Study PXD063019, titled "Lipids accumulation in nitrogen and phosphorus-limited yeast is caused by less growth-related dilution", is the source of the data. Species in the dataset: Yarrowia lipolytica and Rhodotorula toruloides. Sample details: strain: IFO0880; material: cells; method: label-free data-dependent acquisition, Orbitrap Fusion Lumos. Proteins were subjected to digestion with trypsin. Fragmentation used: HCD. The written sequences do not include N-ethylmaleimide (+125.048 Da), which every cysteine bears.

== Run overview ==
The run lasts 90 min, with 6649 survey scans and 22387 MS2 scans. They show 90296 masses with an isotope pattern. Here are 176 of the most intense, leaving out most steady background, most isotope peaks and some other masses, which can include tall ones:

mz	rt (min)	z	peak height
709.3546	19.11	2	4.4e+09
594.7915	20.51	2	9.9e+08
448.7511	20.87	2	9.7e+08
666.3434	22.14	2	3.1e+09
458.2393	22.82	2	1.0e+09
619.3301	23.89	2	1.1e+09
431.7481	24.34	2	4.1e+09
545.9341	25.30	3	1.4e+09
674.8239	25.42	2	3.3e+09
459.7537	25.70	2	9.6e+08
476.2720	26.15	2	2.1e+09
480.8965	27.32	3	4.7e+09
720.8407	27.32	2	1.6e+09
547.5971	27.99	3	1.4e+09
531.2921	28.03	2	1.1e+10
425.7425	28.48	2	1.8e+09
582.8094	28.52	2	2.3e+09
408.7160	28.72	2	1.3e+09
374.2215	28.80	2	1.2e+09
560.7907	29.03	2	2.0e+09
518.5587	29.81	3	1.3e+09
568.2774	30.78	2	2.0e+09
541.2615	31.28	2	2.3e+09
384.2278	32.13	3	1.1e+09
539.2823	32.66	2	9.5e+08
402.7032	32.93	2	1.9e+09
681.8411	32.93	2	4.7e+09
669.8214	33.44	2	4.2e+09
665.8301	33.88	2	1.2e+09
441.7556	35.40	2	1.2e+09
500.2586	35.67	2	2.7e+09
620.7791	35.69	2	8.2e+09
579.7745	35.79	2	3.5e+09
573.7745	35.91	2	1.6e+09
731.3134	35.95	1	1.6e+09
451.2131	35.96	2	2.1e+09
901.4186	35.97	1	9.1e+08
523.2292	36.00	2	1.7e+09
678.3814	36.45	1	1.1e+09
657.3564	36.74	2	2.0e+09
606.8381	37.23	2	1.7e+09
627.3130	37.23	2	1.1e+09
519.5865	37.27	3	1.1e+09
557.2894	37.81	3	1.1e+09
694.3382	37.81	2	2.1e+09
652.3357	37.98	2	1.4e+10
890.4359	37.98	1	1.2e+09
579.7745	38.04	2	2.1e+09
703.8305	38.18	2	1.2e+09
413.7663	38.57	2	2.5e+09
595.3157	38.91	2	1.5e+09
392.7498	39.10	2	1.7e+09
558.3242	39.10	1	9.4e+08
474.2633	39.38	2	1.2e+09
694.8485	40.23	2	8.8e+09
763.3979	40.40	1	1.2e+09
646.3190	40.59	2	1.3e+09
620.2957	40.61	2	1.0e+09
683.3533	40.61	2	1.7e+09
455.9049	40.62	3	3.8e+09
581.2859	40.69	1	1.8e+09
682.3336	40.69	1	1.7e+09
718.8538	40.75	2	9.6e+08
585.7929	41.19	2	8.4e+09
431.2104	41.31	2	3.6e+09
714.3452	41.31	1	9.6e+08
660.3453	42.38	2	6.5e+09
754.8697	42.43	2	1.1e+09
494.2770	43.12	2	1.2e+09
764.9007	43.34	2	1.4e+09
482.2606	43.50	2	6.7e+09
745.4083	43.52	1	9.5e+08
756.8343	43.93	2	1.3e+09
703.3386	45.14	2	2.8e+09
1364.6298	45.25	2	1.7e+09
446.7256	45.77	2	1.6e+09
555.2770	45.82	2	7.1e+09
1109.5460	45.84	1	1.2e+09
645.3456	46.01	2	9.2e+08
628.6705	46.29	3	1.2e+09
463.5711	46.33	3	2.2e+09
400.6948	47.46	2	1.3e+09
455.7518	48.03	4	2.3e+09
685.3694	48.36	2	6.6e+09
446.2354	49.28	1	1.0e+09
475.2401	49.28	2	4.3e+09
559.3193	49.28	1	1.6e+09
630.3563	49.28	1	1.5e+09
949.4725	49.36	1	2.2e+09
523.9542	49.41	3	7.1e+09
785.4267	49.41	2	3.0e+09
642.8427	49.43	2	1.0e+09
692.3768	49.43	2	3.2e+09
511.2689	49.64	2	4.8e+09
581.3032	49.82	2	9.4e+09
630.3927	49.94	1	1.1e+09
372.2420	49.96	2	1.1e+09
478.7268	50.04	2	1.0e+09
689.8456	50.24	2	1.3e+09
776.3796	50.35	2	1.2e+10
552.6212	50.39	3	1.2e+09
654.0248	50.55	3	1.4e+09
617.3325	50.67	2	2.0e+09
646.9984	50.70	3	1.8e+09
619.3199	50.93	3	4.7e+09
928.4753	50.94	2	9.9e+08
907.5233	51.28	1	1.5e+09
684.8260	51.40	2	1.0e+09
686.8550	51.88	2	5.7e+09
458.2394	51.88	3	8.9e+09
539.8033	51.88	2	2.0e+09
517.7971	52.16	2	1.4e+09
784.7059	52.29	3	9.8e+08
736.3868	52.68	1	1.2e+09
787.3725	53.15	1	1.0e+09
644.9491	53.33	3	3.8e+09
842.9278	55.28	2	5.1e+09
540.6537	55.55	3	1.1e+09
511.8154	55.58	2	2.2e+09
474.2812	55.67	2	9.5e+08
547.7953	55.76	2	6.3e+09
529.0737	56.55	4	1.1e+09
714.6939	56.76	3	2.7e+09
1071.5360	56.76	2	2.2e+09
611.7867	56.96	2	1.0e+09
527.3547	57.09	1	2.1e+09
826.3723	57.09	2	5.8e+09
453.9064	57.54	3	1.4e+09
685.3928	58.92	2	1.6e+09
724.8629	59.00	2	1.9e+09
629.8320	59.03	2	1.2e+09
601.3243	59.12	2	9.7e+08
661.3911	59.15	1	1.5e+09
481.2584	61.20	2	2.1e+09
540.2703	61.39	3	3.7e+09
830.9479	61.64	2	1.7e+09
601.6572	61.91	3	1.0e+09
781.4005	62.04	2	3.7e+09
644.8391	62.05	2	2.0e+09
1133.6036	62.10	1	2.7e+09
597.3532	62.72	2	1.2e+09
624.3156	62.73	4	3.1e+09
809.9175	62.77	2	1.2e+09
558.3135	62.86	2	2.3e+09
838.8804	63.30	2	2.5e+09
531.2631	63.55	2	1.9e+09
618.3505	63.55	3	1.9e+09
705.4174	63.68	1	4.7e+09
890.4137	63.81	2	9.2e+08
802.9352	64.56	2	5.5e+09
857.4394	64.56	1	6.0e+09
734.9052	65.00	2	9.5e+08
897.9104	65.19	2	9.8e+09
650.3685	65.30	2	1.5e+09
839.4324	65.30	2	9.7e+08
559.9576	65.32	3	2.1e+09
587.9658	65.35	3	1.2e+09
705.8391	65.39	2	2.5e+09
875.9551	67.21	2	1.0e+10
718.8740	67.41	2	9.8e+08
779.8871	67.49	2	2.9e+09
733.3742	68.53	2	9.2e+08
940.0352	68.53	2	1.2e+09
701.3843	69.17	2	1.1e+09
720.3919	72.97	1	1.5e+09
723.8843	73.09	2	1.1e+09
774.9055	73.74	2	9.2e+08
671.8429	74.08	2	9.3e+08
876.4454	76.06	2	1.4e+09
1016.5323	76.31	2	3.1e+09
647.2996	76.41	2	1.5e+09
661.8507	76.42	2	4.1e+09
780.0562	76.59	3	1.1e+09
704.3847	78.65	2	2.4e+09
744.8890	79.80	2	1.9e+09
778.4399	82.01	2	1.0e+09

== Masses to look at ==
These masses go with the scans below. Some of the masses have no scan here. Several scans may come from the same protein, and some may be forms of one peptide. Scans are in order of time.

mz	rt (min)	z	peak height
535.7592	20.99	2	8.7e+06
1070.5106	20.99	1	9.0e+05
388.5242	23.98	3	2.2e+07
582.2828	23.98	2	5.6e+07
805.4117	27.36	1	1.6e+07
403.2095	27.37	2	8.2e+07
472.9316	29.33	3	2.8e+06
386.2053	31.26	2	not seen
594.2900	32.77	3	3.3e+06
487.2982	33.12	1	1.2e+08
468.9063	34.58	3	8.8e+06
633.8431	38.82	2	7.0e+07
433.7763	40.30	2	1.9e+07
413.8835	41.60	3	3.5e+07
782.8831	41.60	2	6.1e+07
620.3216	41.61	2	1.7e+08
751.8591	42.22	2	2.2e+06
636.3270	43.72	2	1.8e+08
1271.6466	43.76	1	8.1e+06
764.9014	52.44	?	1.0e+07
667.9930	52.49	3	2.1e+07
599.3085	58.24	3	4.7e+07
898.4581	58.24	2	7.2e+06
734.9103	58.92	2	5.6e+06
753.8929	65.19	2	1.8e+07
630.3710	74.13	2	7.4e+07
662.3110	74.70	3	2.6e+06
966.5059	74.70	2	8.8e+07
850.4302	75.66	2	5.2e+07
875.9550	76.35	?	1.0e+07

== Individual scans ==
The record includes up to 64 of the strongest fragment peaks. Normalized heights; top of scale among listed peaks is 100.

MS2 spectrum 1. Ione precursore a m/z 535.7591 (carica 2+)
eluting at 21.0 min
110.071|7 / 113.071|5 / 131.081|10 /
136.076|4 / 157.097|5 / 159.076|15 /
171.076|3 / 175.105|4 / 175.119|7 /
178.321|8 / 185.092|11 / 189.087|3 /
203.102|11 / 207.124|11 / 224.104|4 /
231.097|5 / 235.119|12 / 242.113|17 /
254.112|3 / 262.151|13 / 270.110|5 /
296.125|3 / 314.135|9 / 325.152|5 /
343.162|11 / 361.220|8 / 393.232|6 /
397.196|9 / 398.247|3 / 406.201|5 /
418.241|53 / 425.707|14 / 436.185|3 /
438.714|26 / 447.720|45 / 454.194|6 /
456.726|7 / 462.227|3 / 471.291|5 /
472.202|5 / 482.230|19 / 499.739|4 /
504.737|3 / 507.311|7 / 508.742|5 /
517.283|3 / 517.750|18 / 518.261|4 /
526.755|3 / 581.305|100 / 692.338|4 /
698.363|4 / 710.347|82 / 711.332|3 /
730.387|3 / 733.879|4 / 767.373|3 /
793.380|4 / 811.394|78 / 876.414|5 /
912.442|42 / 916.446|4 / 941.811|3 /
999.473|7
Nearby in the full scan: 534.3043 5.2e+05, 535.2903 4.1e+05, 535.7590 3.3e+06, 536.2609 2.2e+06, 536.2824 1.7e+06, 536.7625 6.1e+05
Best candidate: ASTTEYGVSR
Posterior probability: 0.99
Also possible: none in contention
Interpreted peaks: {"y5": 581.305, "y6": 710.347, "y7": 811.394, "y4": 418.241, "y8-H2O++": 447.720, "y8": 912.442, "b3-H2O": 242.113, "b2": 159.076, "y2": 262.151, "b4-H2O": 343.162, "int. TT-H2O": 185.092, "int. TT": 203.102, "a2": 131.081, "y7-H2O++": 397.196, "y3": 361.220, "y9": 999.473, "y1": 175.119, "y8++": 456.726, "y7++": 406.201, "b5-H2O": 472.202, "int. GV": 157.097, "int. TE": 231.097, "imm(Y)": 136.076, "y6-H2O": 692.338, "y7-H2O": 793.380, "int. ST-H2O": 171.076, "int. ST": 189.087, "precursor-H2O++": 526.755}

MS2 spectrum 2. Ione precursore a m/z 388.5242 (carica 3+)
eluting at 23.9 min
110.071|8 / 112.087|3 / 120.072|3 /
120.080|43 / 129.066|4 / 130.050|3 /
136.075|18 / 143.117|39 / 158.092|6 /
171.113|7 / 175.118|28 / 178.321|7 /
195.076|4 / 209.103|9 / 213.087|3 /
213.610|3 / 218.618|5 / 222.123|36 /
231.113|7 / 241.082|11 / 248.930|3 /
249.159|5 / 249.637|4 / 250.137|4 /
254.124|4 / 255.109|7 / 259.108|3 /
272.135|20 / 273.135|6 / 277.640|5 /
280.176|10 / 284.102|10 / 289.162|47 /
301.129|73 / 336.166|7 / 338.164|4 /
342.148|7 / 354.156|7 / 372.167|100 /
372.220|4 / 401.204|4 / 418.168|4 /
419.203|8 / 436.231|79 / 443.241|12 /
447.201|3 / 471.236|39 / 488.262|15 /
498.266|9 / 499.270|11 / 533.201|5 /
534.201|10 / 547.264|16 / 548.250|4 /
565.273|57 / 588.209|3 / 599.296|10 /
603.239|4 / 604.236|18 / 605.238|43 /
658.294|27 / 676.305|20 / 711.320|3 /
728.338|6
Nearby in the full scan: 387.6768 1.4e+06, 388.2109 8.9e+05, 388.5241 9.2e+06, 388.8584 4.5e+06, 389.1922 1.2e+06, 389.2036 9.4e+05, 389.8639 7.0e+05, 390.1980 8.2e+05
Best candidate: YHAVQEFNR
Posterior probability: 0.99
Also possible: none in contention
Interpreted peaks: {"b3": 372.167, "y3": 436.231, "b2": 301.129, "y4": 565.273, "y2": 289.162, "imm(F)": 120.080, "int. AV-CO": 143.117, "b4": 471.236, "y1": 175.118, "y5-NH3": 676.305, "y2-NH3": 272.135, "imm(Y)": 136.075, "y4-H2O": 547.264, "a4": 443.241, "b5": 599.296, "int. HA": 209.103, "y3-NH3": 419.203, "imm(H)": 110.071, "b3-H2O": 354.156, "int. AV": 171.113, "b6": 728.338, "a2": 273.135, "y1-NH3": 158.092, "y3++": 218.618, "y4-NH3": 548.250, "y5-H2O++": 338.164, "imm(R-NH3)": 112.087}

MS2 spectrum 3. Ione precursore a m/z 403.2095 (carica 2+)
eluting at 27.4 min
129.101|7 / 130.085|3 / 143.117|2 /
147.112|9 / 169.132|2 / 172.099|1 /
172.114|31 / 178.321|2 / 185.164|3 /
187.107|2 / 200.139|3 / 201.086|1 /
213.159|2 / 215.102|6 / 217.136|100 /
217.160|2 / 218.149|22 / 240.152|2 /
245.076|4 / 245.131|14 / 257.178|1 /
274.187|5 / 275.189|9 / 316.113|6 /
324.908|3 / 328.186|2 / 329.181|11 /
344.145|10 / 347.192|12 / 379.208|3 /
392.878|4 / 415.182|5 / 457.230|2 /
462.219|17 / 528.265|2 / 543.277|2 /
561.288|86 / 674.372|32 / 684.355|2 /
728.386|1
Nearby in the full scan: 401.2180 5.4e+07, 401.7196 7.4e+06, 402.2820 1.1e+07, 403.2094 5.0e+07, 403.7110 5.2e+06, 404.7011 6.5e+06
Best candidate: MIVDEAK
Posterior probability: 0.99
Also possible: none in contention
Interpreted peaks: {"a2": 217.136, "y5": 561.288, "y6": 674.372, "y2": 218.149, "y4": 462.219, "b2": 245.131, "y3": 347.192, "y3-H2O": 329.181, "int. VDE": 344.145, "y1": 147.112, "y1-H2O": 129.101, "int. VD": 215.102, "int. DEA": 316.113, "int. VDEA": 415.182, "int. DE": 245.076, "y1-NH3": 130.085, "int. IV-CO": 185.164, "y2-H2O": 200.139, "int. IV": 213.159, "int. IVDE": 457.230, "int. IVD": 328.186, "y5-H2O": 543.277, "int. VD-CO": 187.107, "int. EA": 201.086}

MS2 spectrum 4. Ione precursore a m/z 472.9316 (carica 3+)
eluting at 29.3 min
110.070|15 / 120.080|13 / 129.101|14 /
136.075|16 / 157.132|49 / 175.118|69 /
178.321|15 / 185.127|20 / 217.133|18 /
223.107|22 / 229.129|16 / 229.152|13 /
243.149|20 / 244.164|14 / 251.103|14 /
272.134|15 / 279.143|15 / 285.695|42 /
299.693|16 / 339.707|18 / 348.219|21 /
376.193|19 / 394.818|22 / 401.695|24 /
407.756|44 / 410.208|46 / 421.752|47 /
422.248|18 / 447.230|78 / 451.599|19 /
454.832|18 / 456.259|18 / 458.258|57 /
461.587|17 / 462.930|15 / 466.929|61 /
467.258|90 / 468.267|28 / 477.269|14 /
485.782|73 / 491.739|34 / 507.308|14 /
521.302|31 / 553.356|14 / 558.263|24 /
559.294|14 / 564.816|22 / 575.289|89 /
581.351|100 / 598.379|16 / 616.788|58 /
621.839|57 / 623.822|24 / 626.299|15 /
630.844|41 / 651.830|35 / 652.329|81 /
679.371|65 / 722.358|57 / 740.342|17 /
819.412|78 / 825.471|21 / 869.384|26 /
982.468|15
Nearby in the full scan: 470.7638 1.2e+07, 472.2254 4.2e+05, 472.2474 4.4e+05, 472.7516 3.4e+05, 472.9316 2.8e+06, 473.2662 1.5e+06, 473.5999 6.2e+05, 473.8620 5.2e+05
Best candidate: RRATLPFQASNR
Posterior probability: 0.99
Also possible: none in contention
Interpreted peaks: {"b5-NH3": 581.351, "precursor-NH3+++": 467.258, "y5": 575.289, "y4": 447.230, "y7": 819.412, "b8++": 485.782, "y1": 175.118, "precursor-H2O+++": 466.929, "b11++": 621.839, "y6": 722.358, "b7++": 421.752, "y7++": 410.208, "y11++": 630.844, "b9++": 521.302, "b4-NH3": 468.267, "y5-NH3": 558.263, "y7-NH3++": 401.695, "b10++": 564.816, "b7-NH3": 825.471, "b6++": 348.219, "b4++": 243.149, "y3": 376.193, "b6-NH3++": 339.707, "b5": 598.379, "b5++": 299.693, "y2-NH3": 272.134, "y5-H2O++": 279.143, "b8-NH3++": 477.269, "imm(F)": 120.080}

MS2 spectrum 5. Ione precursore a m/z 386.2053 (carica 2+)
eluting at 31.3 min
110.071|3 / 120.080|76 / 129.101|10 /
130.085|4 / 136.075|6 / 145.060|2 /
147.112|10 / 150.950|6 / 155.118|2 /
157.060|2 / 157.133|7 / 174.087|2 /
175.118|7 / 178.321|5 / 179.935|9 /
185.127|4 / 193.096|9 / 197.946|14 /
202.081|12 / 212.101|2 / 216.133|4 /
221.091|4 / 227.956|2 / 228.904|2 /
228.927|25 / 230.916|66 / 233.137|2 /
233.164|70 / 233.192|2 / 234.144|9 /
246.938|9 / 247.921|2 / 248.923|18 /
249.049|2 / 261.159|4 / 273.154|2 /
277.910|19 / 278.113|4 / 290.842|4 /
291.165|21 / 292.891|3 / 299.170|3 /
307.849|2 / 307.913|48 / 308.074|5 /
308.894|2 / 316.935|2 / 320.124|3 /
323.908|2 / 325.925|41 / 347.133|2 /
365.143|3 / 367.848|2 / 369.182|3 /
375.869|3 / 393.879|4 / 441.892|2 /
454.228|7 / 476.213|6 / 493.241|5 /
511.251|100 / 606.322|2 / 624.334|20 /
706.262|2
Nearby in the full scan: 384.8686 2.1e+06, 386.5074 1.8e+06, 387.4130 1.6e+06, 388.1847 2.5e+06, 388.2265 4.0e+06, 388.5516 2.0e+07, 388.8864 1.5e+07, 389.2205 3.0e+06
Best candidate: FIGYGSK
Posterior probability: 0.99
Also possible: none in contention
Interpreted peaks: {"y5": 511.251, "imm(F)": 120.080, "a2": 233.164, "y3": 291.165, "y6": 624.334, "y1-H2O": 129.101, "y1": 147.112, "y2": 234.144, "int. GY-CO": 193.096, "y4": 454.228, "imm(Y)": 136.075, "y5-H2O": 493.241, "int. GYG": 278.113, "int. GY": 221.091, "b2": 261.159, "y1-NH3": 130.085, "y2-H2O": 216.133, "int. GYGS": 365.143, "y3-H2O": 273.154, "int. GS": 145.060, "y6-H2O": 606.322}

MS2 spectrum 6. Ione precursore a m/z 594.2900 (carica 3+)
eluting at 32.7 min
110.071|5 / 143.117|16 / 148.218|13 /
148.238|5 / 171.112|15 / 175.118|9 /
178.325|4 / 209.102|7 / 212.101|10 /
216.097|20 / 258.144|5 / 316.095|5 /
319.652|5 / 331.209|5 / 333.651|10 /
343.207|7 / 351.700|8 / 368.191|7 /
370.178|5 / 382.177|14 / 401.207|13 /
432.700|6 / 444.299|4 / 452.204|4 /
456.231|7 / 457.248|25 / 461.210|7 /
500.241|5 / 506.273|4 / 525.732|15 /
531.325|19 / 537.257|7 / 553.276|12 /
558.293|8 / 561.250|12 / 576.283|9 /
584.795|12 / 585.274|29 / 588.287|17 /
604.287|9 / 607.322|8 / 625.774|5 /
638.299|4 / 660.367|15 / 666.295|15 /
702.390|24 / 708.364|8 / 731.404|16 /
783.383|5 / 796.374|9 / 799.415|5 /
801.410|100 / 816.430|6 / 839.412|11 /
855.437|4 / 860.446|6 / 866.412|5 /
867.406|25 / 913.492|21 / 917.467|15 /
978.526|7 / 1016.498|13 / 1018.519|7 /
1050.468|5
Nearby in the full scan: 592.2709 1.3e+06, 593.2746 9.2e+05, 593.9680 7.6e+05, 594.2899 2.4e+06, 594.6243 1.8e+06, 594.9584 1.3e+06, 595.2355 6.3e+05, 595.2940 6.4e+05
Best candidate: HRENEPTGEAESLVGR
Posterior probability: 0.99
Also possible: none in contention
Interpreted peaks: {"y5": 531.325, "precursor-H2O+++": 588.287, "y7": 731.404, "y6": 660.367, "b9++": 525.732, "y9": 917.467, "b5": 666.295, "b6++": 382.177, "b10++": 561.250, "b5++": 333.651, "y1": 175.118, "y11++": 558.293, "b4": 537.257, "b8++": 461.210, "y10": 1018.519, "b7++": 432.700, "y8": 860.446, "b9": 1050.468, "b11++": 625.774, "imm(H)": 110.071, "y3": 331.209, "a5": 638.299, "b8-H2O++": 452.204, "y4": 444.299}

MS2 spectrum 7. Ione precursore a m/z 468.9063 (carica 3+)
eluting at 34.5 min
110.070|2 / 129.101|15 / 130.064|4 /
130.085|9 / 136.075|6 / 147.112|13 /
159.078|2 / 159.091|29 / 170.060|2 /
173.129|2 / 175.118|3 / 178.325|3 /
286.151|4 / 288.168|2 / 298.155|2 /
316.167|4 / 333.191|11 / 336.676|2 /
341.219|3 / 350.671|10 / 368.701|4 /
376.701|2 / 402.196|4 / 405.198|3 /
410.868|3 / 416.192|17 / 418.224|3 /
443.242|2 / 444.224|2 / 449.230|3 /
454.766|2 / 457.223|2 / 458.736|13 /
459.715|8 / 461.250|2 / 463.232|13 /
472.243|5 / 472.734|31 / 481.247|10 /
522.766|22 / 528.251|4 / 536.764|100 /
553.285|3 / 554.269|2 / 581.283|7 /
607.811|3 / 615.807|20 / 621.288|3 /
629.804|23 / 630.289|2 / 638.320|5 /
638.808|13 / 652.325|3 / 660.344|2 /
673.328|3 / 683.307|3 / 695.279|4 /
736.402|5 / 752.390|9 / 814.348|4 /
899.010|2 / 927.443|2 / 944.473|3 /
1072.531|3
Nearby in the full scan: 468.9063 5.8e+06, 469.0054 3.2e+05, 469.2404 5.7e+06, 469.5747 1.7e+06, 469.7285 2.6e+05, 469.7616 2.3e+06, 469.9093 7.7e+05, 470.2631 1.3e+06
Best candidate: RREEEMIQWK
Posterior probability: 0.99
Also possible: none in contention
Interpreted peaks: {"b8++": 536.764, "b7++": 472.734, "imm(W)": 159.091, "b9++": 629.804, "y9-H2O++": 615.807, "b6++": 416.192, "y1-H2O": 129.101, "y1": 147.112, "precursor-NH3+++": 463.232, "y2": 333.191, "b5++": 350.671, "y1-NH3": 130.085, "b6-NH3": 814.348, "b8-NH3++": 528.251, "y2-NH3": 316.167, "b4++": 286.151, "b5-NH3": 683.307, "b9-NH3++": 621.288, "b4-H2O": 553.285, "b4-NH3": 554.269, "y3-H2O": 443.242, "y3-NH3": 444.224, "b7-NH3": 927.443, "y3": 461.250}

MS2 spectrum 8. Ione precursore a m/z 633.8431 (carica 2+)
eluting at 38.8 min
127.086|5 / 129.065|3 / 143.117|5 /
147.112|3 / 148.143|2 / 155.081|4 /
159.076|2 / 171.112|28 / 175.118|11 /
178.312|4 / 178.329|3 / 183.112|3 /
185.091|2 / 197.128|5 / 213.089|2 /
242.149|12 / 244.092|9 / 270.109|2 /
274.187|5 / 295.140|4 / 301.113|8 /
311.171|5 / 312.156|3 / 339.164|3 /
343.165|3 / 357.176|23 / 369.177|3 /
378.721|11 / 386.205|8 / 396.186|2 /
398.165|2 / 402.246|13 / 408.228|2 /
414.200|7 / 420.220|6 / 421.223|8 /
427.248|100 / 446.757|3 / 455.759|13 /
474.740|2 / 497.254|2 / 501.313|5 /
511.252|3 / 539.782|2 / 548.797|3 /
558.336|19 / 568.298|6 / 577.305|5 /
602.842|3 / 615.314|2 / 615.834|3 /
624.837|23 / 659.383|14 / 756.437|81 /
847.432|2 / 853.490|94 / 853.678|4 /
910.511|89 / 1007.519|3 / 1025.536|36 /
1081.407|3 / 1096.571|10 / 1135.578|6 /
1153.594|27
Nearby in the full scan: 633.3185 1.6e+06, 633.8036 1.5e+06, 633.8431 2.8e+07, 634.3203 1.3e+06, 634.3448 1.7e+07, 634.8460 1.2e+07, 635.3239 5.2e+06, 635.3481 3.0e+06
Best candidate: IGADGPPTGVQVR
Posterior probability: 0.99
Also possible: none in contention
Interpreted peaks: {"y8++": 427.248, "y8": 853.490, "y9": 910.511, "y7": 756.437, "y10": 1025.536, "b2": 171.112, "y12": 1153.594, "b4": 357.176, "precursor-H2O++": 624.837, "y5": 558.336, "y6": 659.383, "y3": 402.246, "y9++": 455.759, "b3": 242.149, "y1": 175.118, "y7++": 378.721, "y11": 1096.571, "int. GAD": 244.092, "int. GADG": 301.113, "a5": 386.205, "b5": 414.200, "y12-H2O++": 568.298, "y12-H2O": 1135.578, "y2": 274.187, "y4": 501.313, "int. GP-CO": 127.086, "a2": 143.117, "y12++": 577.305, "int. GP": 155.081, "y10-H2O": 1007.519, "int. GA": 129.065, "b4-H2O": 339.164, "y9-H2O++": 446.757, "b6": 511.252, "b5-H2O": 396.186, "int. DGP": 270.109, "b10-H2O": 847.432, "int. TG": 159.076, "y11-H2O++": 539.782}

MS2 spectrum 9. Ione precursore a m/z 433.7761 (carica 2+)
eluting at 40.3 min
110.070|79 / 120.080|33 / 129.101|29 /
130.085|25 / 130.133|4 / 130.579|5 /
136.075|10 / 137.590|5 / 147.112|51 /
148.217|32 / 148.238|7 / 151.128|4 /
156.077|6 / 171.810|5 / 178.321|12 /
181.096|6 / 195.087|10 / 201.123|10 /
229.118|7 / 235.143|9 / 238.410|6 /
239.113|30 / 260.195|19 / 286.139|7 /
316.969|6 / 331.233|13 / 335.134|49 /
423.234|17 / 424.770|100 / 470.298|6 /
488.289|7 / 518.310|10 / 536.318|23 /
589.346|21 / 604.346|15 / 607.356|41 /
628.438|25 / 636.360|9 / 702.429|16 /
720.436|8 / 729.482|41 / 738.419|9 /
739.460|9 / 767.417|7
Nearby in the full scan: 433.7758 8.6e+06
Best candidate: HTALLALK
Posterior probability: 0.99
Also possible: none in contention
Interpreted peaks: {"precursor-H2O++": 424.770, "imm(H)": 110.070, "y1": 147.112, "y7": 729.482, "b6": 607.356, "b2": 239.113, "y1-H2O": 129.101, "y1-NH3": 130.085, "y6": 628.438, "b5": 536.318, "b6-H2O": 589.346, "y2": 260.195, "b4": 423.234, "b7-H2O": 702.429, "y3": 331.233, "b5-H2O": 518.310, "b7": 720.436}

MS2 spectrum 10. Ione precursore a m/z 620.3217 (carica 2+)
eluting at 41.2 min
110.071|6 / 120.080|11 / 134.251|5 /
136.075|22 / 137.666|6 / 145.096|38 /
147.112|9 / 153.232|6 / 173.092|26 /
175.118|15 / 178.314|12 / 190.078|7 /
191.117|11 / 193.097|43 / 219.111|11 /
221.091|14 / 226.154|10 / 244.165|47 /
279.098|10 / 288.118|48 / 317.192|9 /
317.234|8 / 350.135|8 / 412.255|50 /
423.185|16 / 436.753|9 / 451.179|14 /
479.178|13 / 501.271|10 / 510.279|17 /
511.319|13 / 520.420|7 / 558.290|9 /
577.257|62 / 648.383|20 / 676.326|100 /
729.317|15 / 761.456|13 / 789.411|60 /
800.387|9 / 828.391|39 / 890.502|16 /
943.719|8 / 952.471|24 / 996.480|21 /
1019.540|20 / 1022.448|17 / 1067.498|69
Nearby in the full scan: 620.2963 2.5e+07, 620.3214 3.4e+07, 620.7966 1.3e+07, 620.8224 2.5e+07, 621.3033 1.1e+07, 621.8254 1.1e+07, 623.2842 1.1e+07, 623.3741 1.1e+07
Best candidate: GYEEIHVPAPK
Posterior probability: 0.99
Also possible: none in contention
Interpreted peaks: {"y4": 412.255, "y2": 244.165, "a2": 193.097, "b7": 828.391, "imm(Y)": 136.075, "b9": 996.480, "y6": 648.383, "y9": 1019.540, "y9++": 510.279, "y8": 890.502, "b6": 729.317, "b2": 221.091, "a4": 451.179, "b4": 479.178, "y5": 511.319, "y7": 761.456, "y9-H2O++": 501.271, "y2-H2O": 226.154, "a7": 800.387, "y1": 147.112, "y8-H2O++": 436.753, "b3": 350.135, "imm(H)": 110.071}

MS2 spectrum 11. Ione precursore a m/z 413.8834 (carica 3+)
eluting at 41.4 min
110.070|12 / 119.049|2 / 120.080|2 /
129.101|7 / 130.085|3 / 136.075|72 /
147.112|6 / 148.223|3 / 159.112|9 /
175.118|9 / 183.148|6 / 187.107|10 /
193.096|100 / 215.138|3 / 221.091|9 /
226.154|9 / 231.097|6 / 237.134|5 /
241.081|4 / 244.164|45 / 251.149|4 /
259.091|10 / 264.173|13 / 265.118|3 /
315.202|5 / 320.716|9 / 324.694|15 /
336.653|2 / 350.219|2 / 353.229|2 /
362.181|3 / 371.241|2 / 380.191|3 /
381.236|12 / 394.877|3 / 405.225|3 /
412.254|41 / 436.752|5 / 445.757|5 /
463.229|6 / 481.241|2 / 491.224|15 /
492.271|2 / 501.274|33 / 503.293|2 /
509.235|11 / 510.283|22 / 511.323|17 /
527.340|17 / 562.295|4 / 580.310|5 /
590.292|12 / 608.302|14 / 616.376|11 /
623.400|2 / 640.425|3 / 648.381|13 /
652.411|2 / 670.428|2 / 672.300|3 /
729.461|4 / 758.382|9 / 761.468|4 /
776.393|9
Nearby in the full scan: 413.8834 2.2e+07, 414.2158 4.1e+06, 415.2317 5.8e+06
Same neutral mass as scan 10, at another charge and at about the same time. Shared peaks include scan 10's b2, y1, y2, y4, y5, y6, y7 and y9++.
Best candidate: GYEEIHVPAPK
Posterior probability: 0.99
Also possible: none in contention
Interpreted peaks: {"a2": 193.096, "imm(Y)": 136.075, "y2": 244.164, "y4": 412.254, "y9-H2O++": 501.274, "y9++": 510.283, "y5": 511.323, "y6++": 324.694, "y6": 648.381, "imm(H)": 110.070, "y7++": 381.236, "int. EEIH": 509.235, "int. EE": 259.091, "b2": 221.091, "y2-H2O": 226.154, "y1-H2O": 129.101, "y1": 147.112, "int. EE-CO": 231.097, "y3": 315.202, "y8++": 445.757, "y8-H2O++": 436.752, "int. HV": 237.134, "y7": 761.468, "int. IH": 251.149, "int. EE-H2O": 241.081, "int. EIH-H2O": 362.181, "int. EIH": 380.191, "int. HVPA": 405.225, "y10+++": 394.877, "y1-NH3": 130.085, "int. IHV": 350.219}

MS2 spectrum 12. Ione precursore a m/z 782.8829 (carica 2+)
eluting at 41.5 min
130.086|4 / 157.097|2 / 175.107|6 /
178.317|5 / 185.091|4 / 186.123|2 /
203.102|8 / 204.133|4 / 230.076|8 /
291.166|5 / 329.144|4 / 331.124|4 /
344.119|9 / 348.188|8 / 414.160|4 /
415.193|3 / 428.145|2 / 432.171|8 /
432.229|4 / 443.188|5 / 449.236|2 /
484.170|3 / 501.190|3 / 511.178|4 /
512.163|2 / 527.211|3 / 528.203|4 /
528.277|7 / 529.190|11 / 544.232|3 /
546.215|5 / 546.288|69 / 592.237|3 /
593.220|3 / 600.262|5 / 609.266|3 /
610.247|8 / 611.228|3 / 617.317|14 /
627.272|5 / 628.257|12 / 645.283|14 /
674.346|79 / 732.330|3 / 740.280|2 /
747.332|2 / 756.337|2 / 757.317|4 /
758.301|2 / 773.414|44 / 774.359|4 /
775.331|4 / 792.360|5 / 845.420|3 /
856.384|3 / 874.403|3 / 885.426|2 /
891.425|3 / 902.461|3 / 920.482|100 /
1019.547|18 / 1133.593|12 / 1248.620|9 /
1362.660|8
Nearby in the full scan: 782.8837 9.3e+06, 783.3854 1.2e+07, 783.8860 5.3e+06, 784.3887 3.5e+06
Best candidate: TTNDNVFVGAPTGSGK
Posterior probability: 0.99
Also possible: none in contention
Interpreted peaks: {"y10": 920.482, "y8": 674.346, "y6": 546.288, "y9": 773.414, "y11": 1019.547, "b6": 645.283, "y7": 617.317, "y12": 1133.593, "b6-NH3": 628.257, "b5-NH3": 529.190, "int. NDN": 344.119, "y13": 1248.620, "y4": 348.188, "b4": 432.171, "int. ND": 230.076, "y14": 1362.660, "b2": 203.102, "y6-H2O": 528.277, "a2": 175.107, "int. NDNV": 443.188, "b5": 546.215, "y3": 291.166, "b6-H2O": 627.272, "b7": 792.360, "y2": 204.133, "b2-H2O": 185.091, "b4-H2O": 414.160, "y1-NH3": 130.086, "b7-NH3": 775.331, "int. TND": 331.124, "b5-H2O": 528.203, "int. DNV": 329.144, "b8": 891.425, "int. VG": 157.097, "y2-H2O": 186.123, "y5": 449.236}

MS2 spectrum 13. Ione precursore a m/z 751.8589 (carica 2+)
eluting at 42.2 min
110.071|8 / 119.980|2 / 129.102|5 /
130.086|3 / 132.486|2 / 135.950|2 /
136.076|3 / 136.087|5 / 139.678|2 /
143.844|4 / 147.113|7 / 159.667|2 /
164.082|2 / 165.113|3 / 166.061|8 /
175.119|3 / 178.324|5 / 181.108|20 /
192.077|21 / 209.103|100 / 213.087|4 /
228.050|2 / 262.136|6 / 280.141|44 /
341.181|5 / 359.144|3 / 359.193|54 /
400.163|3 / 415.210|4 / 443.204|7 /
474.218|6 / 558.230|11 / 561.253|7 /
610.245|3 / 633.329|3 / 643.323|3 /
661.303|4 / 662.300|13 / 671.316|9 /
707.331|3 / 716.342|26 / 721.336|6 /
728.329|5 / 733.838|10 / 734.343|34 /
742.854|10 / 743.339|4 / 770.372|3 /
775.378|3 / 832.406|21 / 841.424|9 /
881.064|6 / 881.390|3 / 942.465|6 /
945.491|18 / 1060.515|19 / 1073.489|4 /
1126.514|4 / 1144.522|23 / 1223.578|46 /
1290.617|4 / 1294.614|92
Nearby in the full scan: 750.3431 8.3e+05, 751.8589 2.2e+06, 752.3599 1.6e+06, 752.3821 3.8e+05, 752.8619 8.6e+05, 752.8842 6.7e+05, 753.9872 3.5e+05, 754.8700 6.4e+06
Best candidate: AHAYDLGLTSDPDK
Posterior probability: 0.99
Also possible: none in contention
Interpreted peaks: {"b2": 209.103, "y12": 1294.614, "y3": 359.193, "y11": 1223.578, "b3": 280.141, "y13++": 716.342, "b11": 1144.522, "y8": 832.406, "a2": 181.108, "y10": 1060.515, "y9": 945.491, "y6": 662.300, "b5": 558.230, "precursor-H2O++": 742.854, "b8": 841.424, "b6": 671.316, "imm(H)": 110.071, "b4": 443.204, "y1": 147.113, "y5": 561.253, "y2": 262.136, "b9": 942.465, "y4": 474.218, "b7": 728.329, "y3-H2O": 341.181, "y1-H2O": 129.102, "b11-H2O": 1126.514, "int. DP": 213.087, "a4": 415.210, "precursor-NH3++": 743.339, "y7": 775.378, "imm(Y)": 136.076, "a6": 643.323, "y13-H2O++": 707.331, "y1-NH3": 130.086}

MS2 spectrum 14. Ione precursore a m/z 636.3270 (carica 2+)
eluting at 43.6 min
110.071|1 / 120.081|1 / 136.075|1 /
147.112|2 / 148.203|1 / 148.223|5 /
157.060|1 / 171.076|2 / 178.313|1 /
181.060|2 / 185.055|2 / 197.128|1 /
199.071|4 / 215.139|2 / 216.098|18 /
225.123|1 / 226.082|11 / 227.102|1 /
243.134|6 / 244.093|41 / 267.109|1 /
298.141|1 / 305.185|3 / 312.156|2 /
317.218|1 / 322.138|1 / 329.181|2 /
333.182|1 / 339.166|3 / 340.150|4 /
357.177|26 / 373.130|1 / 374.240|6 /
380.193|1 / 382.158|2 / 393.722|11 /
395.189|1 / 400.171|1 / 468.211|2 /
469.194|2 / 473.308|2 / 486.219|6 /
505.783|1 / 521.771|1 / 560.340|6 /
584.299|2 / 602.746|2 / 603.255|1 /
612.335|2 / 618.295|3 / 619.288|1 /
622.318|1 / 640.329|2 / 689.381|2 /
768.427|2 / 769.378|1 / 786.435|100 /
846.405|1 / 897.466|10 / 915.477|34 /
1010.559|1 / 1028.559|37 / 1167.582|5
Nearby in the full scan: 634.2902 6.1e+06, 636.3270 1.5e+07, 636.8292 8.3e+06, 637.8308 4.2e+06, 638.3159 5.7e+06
Best candidate: NELEPESVGGIK
Posterior probability: 0.99
Also possible: none in contention
Interpreted peaks: {"y8": 786.435, "b2": 244.093, "y10": 1028.559, "y9": 915.477, "b3": 357.177, "a2": 216.098, "b2-H2O": 226.082, "y8++": 393.722, "y9-H2O": 897.466, "y6": 560.340, "int. EL": 243.134, "y4": 374.240, "b4": 486.219, "b3-NH3": 340.150, "b3-H2O": 339.166, "y7": 689.381, "y8-H2O": 768.427, "a3": 329.181, "int. EL-CO": 215.139, "y1": 147.112, "b4-NH3": 469.194, "b4-H2O": 468.211, "y5": 473.308, "int. EL-H2O": 225.123, "y10-H2O++": 505.783, "y3": 317.218, "int. EP": 227.102, "y10-H2O": 1010.559}

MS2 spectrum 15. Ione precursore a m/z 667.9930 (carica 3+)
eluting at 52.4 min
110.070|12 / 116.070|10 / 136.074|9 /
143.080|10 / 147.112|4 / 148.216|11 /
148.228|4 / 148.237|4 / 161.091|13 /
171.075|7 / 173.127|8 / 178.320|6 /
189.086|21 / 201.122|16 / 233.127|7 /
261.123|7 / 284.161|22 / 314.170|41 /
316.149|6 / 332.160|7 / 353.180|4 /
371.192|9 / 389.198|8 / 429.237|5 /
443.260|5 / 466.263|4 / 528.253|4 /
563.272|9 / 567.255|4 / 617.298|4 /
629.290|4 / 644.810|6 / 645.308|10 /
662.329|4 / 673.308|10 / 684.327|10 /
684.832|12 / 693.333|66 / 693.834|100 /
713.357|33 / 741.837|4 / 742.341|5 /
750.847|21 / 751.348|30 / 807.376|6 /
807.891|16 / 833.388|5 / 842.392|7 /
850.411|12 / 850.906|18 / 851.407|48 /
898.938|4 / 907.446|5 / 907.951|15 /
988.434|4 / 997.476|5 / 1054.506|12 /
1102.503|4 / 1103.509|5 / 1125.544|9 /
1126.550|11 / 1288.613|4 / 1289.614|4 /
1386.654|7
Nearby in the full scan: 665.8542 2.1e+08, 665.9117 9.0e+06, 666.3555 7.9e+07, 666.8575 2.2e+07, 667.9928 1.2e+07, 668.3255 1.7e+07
Best candidate: no reliable match

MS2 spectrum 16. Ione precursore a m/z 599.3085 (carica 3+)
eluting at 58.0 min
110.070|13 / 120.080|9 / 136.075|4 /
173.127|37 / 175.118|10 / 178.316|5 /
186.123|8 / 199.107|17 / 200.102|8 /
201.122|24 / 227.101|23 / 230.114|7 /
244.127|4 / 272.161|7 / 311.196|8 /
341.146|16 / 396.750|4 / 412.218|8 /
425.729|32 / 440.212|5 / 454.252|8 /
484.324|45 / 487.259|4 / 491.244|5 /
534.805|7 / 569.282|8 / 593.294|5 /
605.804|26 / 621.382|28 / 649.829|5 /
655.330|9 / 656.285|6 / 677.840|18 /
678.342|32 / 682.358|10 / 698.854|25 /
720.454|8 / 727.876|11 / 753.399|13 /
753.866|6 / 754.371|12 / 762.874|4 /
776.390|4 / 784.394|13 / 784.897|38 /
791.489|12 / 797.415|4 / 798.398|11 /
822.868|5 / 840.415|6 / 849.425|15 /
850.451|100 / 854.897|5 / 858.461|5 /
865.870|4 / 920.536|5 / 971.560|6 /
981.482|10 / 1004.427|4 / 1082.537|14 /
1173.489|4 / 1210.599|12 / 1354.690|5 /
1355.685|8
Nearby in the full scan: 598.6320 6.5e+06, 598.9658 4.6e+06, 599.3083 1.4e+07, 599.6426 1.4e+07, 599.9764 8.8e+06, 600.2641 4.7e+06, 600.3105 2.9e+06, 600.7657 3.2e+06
Best candidate: SLAQSVGATMPALDAAHR
Posterior probability: 0.99
Also possible: none in contention
Interpreted peaks: {"y8": 850.451, "a2": 173.127, "y8++": 425.729, "y12++": 605.804, "y14++": 698.854, "b2": 201.122, "y10": 1082.537, "y7": 753.399, "imm(H)": 110.070, "y12": 1210.599, "y15-NH3++": 754.371, "y16++": 798.398, "y6": 682.358, "y1": 175.118, "y9": 981.482, "y13++": 655.330, "y4": 454.252, "int. AQ": 200.102, "y5": 569.282, "b3": 272.161, "int. GAT": 230.114, "y15-H2O++": 753.866, "precursor-H2O+++": 593.294, "y9++": 491.244, "b9-H2O": 797.415, "y15++": 762.874, "b5": 487.259, "int. SVG": 244.127}

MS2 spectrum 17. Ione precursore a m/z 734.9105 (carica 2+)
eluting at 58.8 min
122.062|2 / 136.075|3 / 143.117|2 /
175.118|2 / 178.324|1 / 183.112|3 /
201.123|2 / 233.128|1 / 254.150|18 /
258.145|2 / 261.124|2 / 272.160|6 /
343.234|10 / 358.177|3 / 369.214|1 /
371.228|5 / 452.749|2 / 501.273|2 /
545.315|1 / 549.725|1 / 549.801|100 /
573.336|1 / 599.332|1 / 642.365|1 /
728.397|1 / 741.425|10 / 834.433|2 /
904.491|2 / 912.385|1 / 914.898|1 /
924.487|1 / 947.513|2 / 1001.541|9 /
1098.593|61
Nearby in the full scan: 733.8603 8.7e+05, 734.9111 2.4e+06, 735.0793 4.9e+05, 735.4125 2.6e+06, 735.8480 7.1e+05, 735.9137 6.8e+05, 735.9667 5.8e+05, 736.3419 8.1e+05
Best candidate: LSAVPPYPAPSTLR
Posterior probability: 0.99
Also possible: none in contention
Interpreted peaks: {"y10++": 549.801, "y10": 1098.593, "b3-H2O": 254.150, "y7": 741.425, "a4": 343.234, "y9": 1001.541, "b3": 272.160, "b4": 371.228, "b2-H2O": 183.112, "imm(Y)": 136.075, "int. PPY": 358.177, "y9++": 501.273, "y8": 904.491, "b2": 201.123, "int. SAV": 258.145, "y8++": 452.749, "int. PY": 261.124, "y1": 175.118, "y5": 573.336, "y11++": 599.332, "b7": 728.397, "int. PY-CO": 233.128}

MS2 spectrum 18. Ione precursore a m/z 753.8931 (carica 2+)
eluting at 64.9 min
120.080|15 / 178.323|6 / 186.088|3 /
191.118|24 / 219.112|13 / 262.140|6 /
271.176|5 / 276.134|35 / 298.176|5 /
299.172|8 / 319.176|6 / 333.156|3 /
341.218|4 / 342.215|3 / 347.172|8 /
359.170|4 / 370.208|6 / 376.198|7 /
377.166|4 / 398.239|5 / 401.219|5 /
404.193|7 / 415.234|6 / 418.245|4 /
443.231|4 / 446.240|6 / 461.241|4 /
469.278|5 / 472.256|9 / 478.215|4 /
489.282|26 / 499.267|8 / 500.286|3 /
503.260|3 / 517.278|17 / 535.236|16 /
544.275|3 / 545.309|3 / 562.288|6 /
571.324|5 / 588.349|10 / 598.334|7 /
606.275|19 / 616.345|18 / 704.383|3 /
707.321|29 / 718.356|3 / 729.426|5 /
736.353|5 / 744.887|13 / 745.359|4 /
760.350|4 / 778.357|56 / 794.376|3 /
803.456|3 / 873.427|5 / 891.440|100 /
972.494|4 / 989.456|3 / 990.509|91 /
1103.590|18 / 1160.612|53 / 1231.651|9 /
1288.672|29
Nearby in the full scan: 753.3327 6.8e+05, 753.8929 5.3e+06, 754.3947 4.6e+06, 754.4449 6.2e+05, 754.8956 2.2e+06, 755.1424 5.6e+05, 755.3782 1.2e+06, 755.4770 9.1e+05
Best candidate: AFGAGLVIATAGTDDK
Posterior probability: 0.99
Also possible: none in contention
Interpreted peaks: {"y9": 891.440, "y10": 990.509, "y8": 778.357, "y12": 1160.612, "b3": 276.134, "y7": 707.321, "y14": 1288.672, "a6": 489.282, "a2": 191.118, "y6": 606.275, "b7": 616.345, "y11": 1103.590, "b6": 517.278, "y5": 535.236, "imm(F)": 120.080, "precursor-H2O++": 744.887, "b2": 219.112, "a7": 588.349, "y13": 1231.651, "b6-H2O": 499.267, "b4": 347.172, "int. GAGL": 299.172, "b5": 404.193, "a5": 376.198, "b7-H2O": 598.334, "y2": 262.140, "a4": 319.176, "y9-H2O": 873.427, "b8": 729.426, "y8-H2O": 760.350, "y3": 377.166, "y10-H2O": 972.494, "y4": 478.215, "int. AGLV": 341.218, "int. GAG": 186.088, "int. FGAG": 333.156}

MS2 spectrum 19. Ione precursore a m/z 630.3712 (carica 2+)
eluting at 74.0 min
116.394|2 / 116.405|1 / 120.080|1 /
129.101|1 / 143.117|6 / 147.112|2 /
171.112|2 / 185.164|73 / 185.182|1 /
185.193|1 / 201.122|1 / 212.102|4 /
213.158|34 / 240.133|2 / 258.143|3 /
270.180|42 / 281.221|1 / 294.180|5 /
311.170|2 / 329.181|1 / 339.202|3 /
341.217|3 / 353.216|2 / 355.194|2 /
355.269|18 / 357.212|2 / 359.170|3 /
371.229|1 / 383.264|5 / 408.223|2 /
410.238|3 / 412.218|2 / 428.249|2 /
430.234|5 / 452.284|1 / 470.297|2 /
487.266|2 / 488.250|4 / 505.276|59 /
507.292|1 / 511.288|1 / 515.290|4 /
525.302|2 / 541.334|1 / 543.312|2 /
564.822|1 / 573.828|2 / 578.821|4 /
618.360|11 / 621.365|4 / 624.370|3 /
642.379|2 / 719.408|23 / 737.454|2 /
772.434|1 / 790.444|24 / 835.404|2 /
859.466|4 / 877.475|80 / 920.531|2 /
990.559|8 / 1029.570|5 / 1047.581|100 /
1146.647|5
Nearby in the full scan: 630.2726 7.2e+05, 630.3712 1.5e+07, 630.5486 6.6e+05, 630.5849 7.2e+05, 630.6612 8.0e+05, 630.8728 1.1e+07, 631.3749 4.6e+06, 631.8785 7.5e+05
Best candidate: LVGLSATLPNFK
Posterior probability: 0.75
Also possible: IVGLSATLPNFK (0.20)
Interpreted peaks (first sequence): {"y10": 1047.581, "y8": 877.475, "a2": 185.164, "y4": 505.276, "b3": 270.180, "b2": 213.158, "y7": 790.444, "y6": 719.408, "a4": 355.269, "y5": 618.360, "y9": 990.559, "int. GL-CO": 143.117, "y10-H2O": 1029.570, "b4": 383.264, "y11": 1146.647, "y2": 294.180, "y8-H2O++": 430.234, "y10-H2O++": 515.290, "y8-H2O": 859.466, "y4-NH3": 488.250, "precursor-H2O++": 621.365, "int. PN": 212.102, "int. GLS": 258.143, "int. PNF": 359.170, "b7-H2O": 624.370, "int. GL": 171.112, "y3": 408.223, "y1": 147.112, "int. VGLS": 357.212, "y11++": 573.828, "int. GLS-H2O": 240.133, "b8-H2O": 737.454, "b7": 642.379, "y9-NH3++": 487.266, "b5": 470.297, "y7-H2O": 772.434, "y1-H2O": 129.101, "b6": 541.334, "int. GLSA": 329.181, "int. LS": 201.122, "y11-H2O++": 564.822, "imm(F)": 120.080, "b5-H2O": 452.284}

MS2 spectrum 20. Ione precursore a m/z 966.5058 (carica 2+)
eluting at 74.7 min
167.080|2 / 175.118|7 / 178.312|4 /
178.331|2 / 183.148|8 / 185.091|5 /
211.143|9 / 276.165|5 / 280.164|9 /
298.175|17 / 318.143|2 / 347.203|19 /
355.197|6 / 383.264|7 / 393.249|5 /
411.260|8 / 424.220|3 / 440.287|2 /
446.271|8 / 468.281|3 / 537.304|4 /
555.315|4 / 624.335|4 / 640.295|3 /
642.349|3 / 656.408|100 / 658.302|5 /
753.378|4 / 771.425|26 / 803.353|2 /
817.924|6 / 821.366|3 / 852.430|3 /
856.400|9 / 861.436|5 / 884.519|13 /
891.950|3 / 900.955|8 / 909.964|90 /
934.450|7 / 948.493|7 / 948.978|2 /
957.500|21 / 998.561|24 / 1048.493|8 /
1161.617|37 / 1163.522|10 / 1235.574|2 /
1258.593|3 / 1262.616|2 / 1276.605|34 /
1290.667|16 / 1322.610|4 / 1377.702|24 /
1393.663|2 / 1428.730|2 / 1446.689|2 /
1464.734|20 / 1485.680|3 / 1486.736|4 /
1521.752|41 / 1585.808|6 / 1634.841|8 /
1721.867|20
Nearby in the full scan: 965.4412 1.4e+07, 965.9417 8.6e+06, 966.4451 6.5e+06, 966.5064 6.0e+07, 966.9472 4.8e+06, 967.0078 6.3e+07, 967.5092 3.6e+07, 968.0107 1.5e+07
Best candidate: IPSLGSSEYNLDPIVATR
Posterior probability: 0.99
Also possible: none in contention
Interpreted peaks: {"y6": 656.408, "y17++": 909.964, "y14": 1521.752, "y10": 1161.617, "b12": 1276.605, "y12": 1377.702, "y9": 998.561, "precursor-H2O++": 957.500, "y13": 1464.734, "y16": 1721.867, "y3": 347.203, "b3": 298.175, "y11": 1290.667, "y8": 884.519, "b2": 211.143, "b3-H2O": 280.164, "a2": 183.148, "b10": 1048.493, "y15": 1634.841, "y4": 446.271, "y17-H2O++": 900.955, "b4": 411.260, "y1": 175.118, "a4": 383.264, "b9": 934.450, "y15++": 817.924, "b15": 1585.808, "int. PSLG": 355.197, "y16++": 861.436, "b4-H2O": 393.249, "int. PS": 185.091, "y2": 276.165, "b6": 555.315, "b8-H2O": 753.378, "b7-H2O": 624.335, "b14": 1486.736, "b6-H2O": 537.304, "b5": 468.281, "y16-H2O++": 852.430, "b7": 642.349, "b12-H2O": 1258.593, "a5": 440.287, "int. PS-H2O": 167.080}

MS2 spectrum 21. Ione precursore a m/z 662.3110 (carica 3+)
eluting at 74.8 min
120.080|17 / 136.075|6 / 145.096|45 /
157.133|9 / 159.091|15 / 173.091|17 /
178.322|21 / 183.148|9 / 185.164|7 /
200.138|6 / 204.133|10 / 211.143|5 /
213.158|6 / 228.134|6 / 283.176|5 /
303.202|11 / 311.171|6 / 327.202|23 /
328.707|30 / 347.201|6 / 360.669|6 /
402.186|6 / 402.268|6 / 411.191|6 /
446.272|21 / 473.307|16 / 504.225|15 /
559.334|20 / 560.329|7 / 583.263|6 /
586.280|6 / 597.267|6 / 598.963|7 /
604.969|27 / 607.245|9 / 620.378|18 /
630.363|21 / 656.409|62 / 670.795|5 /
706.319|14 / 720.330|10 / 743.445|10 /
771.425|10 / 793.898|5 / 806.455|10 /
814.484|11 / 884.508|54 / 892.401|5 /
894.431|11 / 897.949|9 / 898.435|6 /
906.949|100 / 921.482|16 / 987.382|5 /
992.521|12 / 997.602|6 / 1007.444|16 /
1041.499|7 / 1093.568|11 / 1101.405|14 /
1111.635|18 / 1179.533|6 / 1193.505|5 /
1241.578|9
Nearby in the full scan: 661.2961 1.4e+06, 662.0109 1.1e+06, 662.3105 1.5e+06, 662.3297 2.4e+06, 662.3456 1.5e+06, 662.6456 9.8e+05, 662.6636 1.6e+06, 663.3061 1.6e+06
Best candidate: IPSLGSSEYNLDPIVATR and an iron(III) ion in place of three protons (+52.911 Da), position not fixed by the fragments
Posterior probability: 0.40
Also possible: none in contention
Interpreted peaks: {"y6": 656.409, "y8": 884.508, "y6++": 328.707, "y4": 446.272, "b10": 1101.405, "y7": 771.425, "a2": 183.148, "imm(Y)": 136.075, "y3": 347.201, "b2": 211.143}

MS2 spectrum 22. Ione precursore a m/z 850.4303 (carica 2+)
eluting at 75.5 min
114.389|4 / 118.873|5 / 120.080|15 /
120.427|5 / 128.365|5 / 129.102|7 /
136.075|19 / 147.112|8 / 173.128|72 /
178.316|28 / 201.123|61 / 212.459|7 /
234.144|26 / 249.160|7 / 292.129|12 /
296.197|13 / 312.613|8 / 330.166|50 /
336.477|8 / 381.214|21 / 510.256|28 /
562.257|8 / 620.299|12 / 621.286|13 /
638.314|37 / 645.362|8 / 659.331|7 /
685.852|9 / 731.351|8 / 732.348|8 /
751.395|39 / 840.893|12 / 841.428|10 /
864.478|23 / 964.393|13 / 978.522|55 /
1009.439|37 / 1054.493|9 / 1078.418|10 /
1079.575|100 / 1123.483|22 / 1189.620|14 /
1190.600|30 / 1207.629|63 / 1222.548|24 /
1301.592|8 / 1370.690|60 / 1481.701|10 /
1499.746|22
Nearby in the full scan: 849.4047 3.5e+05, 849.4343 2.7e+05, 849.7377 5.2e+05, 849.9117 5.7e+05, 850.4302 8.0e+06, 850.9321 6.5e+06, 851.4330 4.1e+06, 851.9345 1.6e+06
Best candidate: SLEYQTNLLQEFSK
Posterior probability: 0.99
Also possible: none in contention
Interpreted peaks: {"y9": 1079.575, "a2": 173.128, "y10": 1207.629, "b2": 201.123, "y11": 1370.690, "y8": 978.522, "b3": 330.166, "y6": 751.395, "y5": 638.314, "b10": 1190.600, "y4": 510.256, "y2": 234.144, "y7": 864.478, "y12": 1499.746, "y3": 381.214, "imm(Y)": 136.075, "imm(F)": 120.080, "y10-H2O": 1189.620, "b5": 621.286, "int. YQ": 292.129, "y5-H2O": 620.299, "precursor-H2O++": 841.428, "y11++": 685.852, "y1": 147.112, "y1-H2O": 129.102}

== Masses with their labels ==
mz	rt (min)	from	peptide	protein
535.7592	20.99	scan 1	ASTTEYGVSR	a variant or close relative of glutamate-5-semialdehyde dehydrogenase (A0A511KHQ6)
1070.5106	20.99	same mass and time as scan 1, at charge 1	ASTTEYGVSR	a variant or close relative of glutamate-5-semialdehyde dehydrogenase (A0A511KHQ6)
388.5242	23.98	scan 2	YHAVQEFNR	glutamate-5-semialdehyde dehydrogenase (A0A511KHQ6)
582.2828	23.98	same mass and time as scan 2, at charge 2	YHAVQEFNR	glutamate-5-semialdehyde dehydrogenase (A0A511KHQ6)
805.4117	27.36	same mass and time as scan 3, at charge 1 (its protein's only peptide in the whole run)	MIVDEAK	T-complex protein 1 subunit epsilon (A0A0K3CS15) (rests on one peptide)
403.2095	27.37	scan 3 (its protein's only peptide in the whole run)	MIVDEAK	T-complex protein 1 subunit epsilon (A0A0K3CS15) (rests on one peptide)
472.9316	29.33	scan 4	RRATLPFQASNR	Uncharacterized protein (A0A0K3CP54)
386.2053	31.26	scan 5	FIGYGSK	NAD(P)-binding protein (A0A2T0A4L0)
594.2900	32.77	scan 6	HRENEPTGEAESLVGR	RNA helicase (A0A2S9ZW09)
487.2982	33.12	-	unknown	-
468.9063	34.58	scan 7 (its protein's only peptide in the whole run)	RREEEMIQWK	RING-type E3 ubiquitin transferase (cysteine targeting) (A0A061AE90) (rests on one peptide)
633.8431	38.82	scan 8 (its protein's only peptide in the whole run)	IGADGPPTGVQVR	Uncharacterized protein (A0A0K3CBF9) (rests on one peptide)
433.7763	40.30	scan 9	HTALLALK	glutamate-5-semialdehyde dehydrogenase (A0A511KHQ6)
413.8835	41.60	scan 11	GYEEIHVPAPK	RNA helicase (A0A2S9ZW09)
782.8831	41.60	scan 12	TTNDNVFVGAPTGSGK	RNA helicase (A0A2S9ZW09)
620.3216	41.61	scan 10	GYEEIHVPAPK	RNA helicase (A0A2S9ZW09)
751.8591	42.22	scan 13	AHAYDLGLTSDPDK	Lon protease homolog, mitochondrial (A0A0K3C6Q9)
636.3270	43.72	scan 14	NELEPESVGGIK	NAD(P)-binding protein (A0A2T0A4L0)
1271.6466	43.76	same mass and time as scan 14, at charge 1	NELEPESVGGIK	NAD(P)-binding protein (A0A2T0A4L0)
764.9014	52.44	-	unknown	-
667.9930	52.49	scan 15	unknown	-
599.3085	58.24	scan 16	SLAQSVGATMPALDAAHR	NAD(P)-binding protein (A0A2T0A4L0)
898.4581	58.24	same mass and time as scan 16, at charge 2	SLAQSVGATMPALDAAHR	NAD(P)-binding protein (A0A2T0A4L0)
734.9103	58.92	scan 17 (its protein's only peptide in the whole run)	LSAVPPYPAPSTLR	CAP-Gly domain-containing protein (A0A2T0ABZ1) (rests on one peptide)
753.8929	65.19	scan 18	AFGAGLVIATAGTDDK	BY PROTMAP: gi|472584917|gb|EMS22492.1| quinone oxidoreductase [Rhodosporidium toruloides NP11] gi|647400947|emb|CDR46817.1| RHTO0S13e02190g1_1 [Rhodosporidium toruloides] (A0A0K3CVC2)
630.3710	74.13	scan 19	LVGLSATLPNFK (I or L uncertain)	RNA helicase (A0A2S9ZW09)
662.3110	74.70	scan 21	IPSLGSSEYNLDPIVATR with an iron(III) ion in place of three protons (+52.911 Da) (unlocalised) (only a guess)	Uncharacterized protein (A0A0K3CP54), if the peptide is right
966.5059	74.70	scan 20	IPSLGSSEYNLDPIVATR	Uncharacterized protein (A0A0K3CP54)
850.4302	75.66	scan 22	SLEYQTNLLQEFSK	BY PROTMAP: gi|472584917|gb|EMS22492.1| quinone oxidoreductase [Rhodosporidium toruloides NP11] gi|647400947|emb|CDR46817.1| RHTO0S13e02190g1_1 [Rhodosporidium toruloides] (A0A0K3CVC2)
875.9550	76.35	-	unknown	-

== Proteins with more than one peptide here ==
- Scans 1, 2 and 9: 3 peptides of glutamate-5-semialdehyde dehydrogenase (Rt10032_c06g3001, A0A511KHQ6) or of its close relatives.
- Scans 4 and 20: 2 peptides of Uncharacterized protein (FGENESH: predicted gene_17.113, A0A0K3CP54). These scans cover residues 128-139 and 510-527 of its 991 residues. Scan 21 may belong here too.
- Scans 5, 14 and 16: 3 peptides of NAD(P)-binding protein (AAT19DRAFT_15698, A0A2T0A4L0). These scans cover residues 229-235, 261-278 and 331-342 of its 347 residues.
- Scans 6, 10, 11, 12 and 19: 4 peptides of RNA helicase (AAT19DRAFT_11595, A0A2S9ZW09). These scans cover residues 28-43, 484-494, 691-702 and 1383-1398 of its 2195 residues.
- Scans 18 and 22: 2 peptides of BY PROTMAP: gi|472584917|gb|EMS22492.1| quinone oxidoreductase [Rhodosporidium toruloides NP11] gi|647400947|emb|CDR46817.1| RHTO0S13e02190g1_1 [Rhodosporidium toruloides] (FGENESH: predicted gene_16.148, A0A0K3CVC2). These scans cover residues 167-182 and 275-288 of its 338 residues.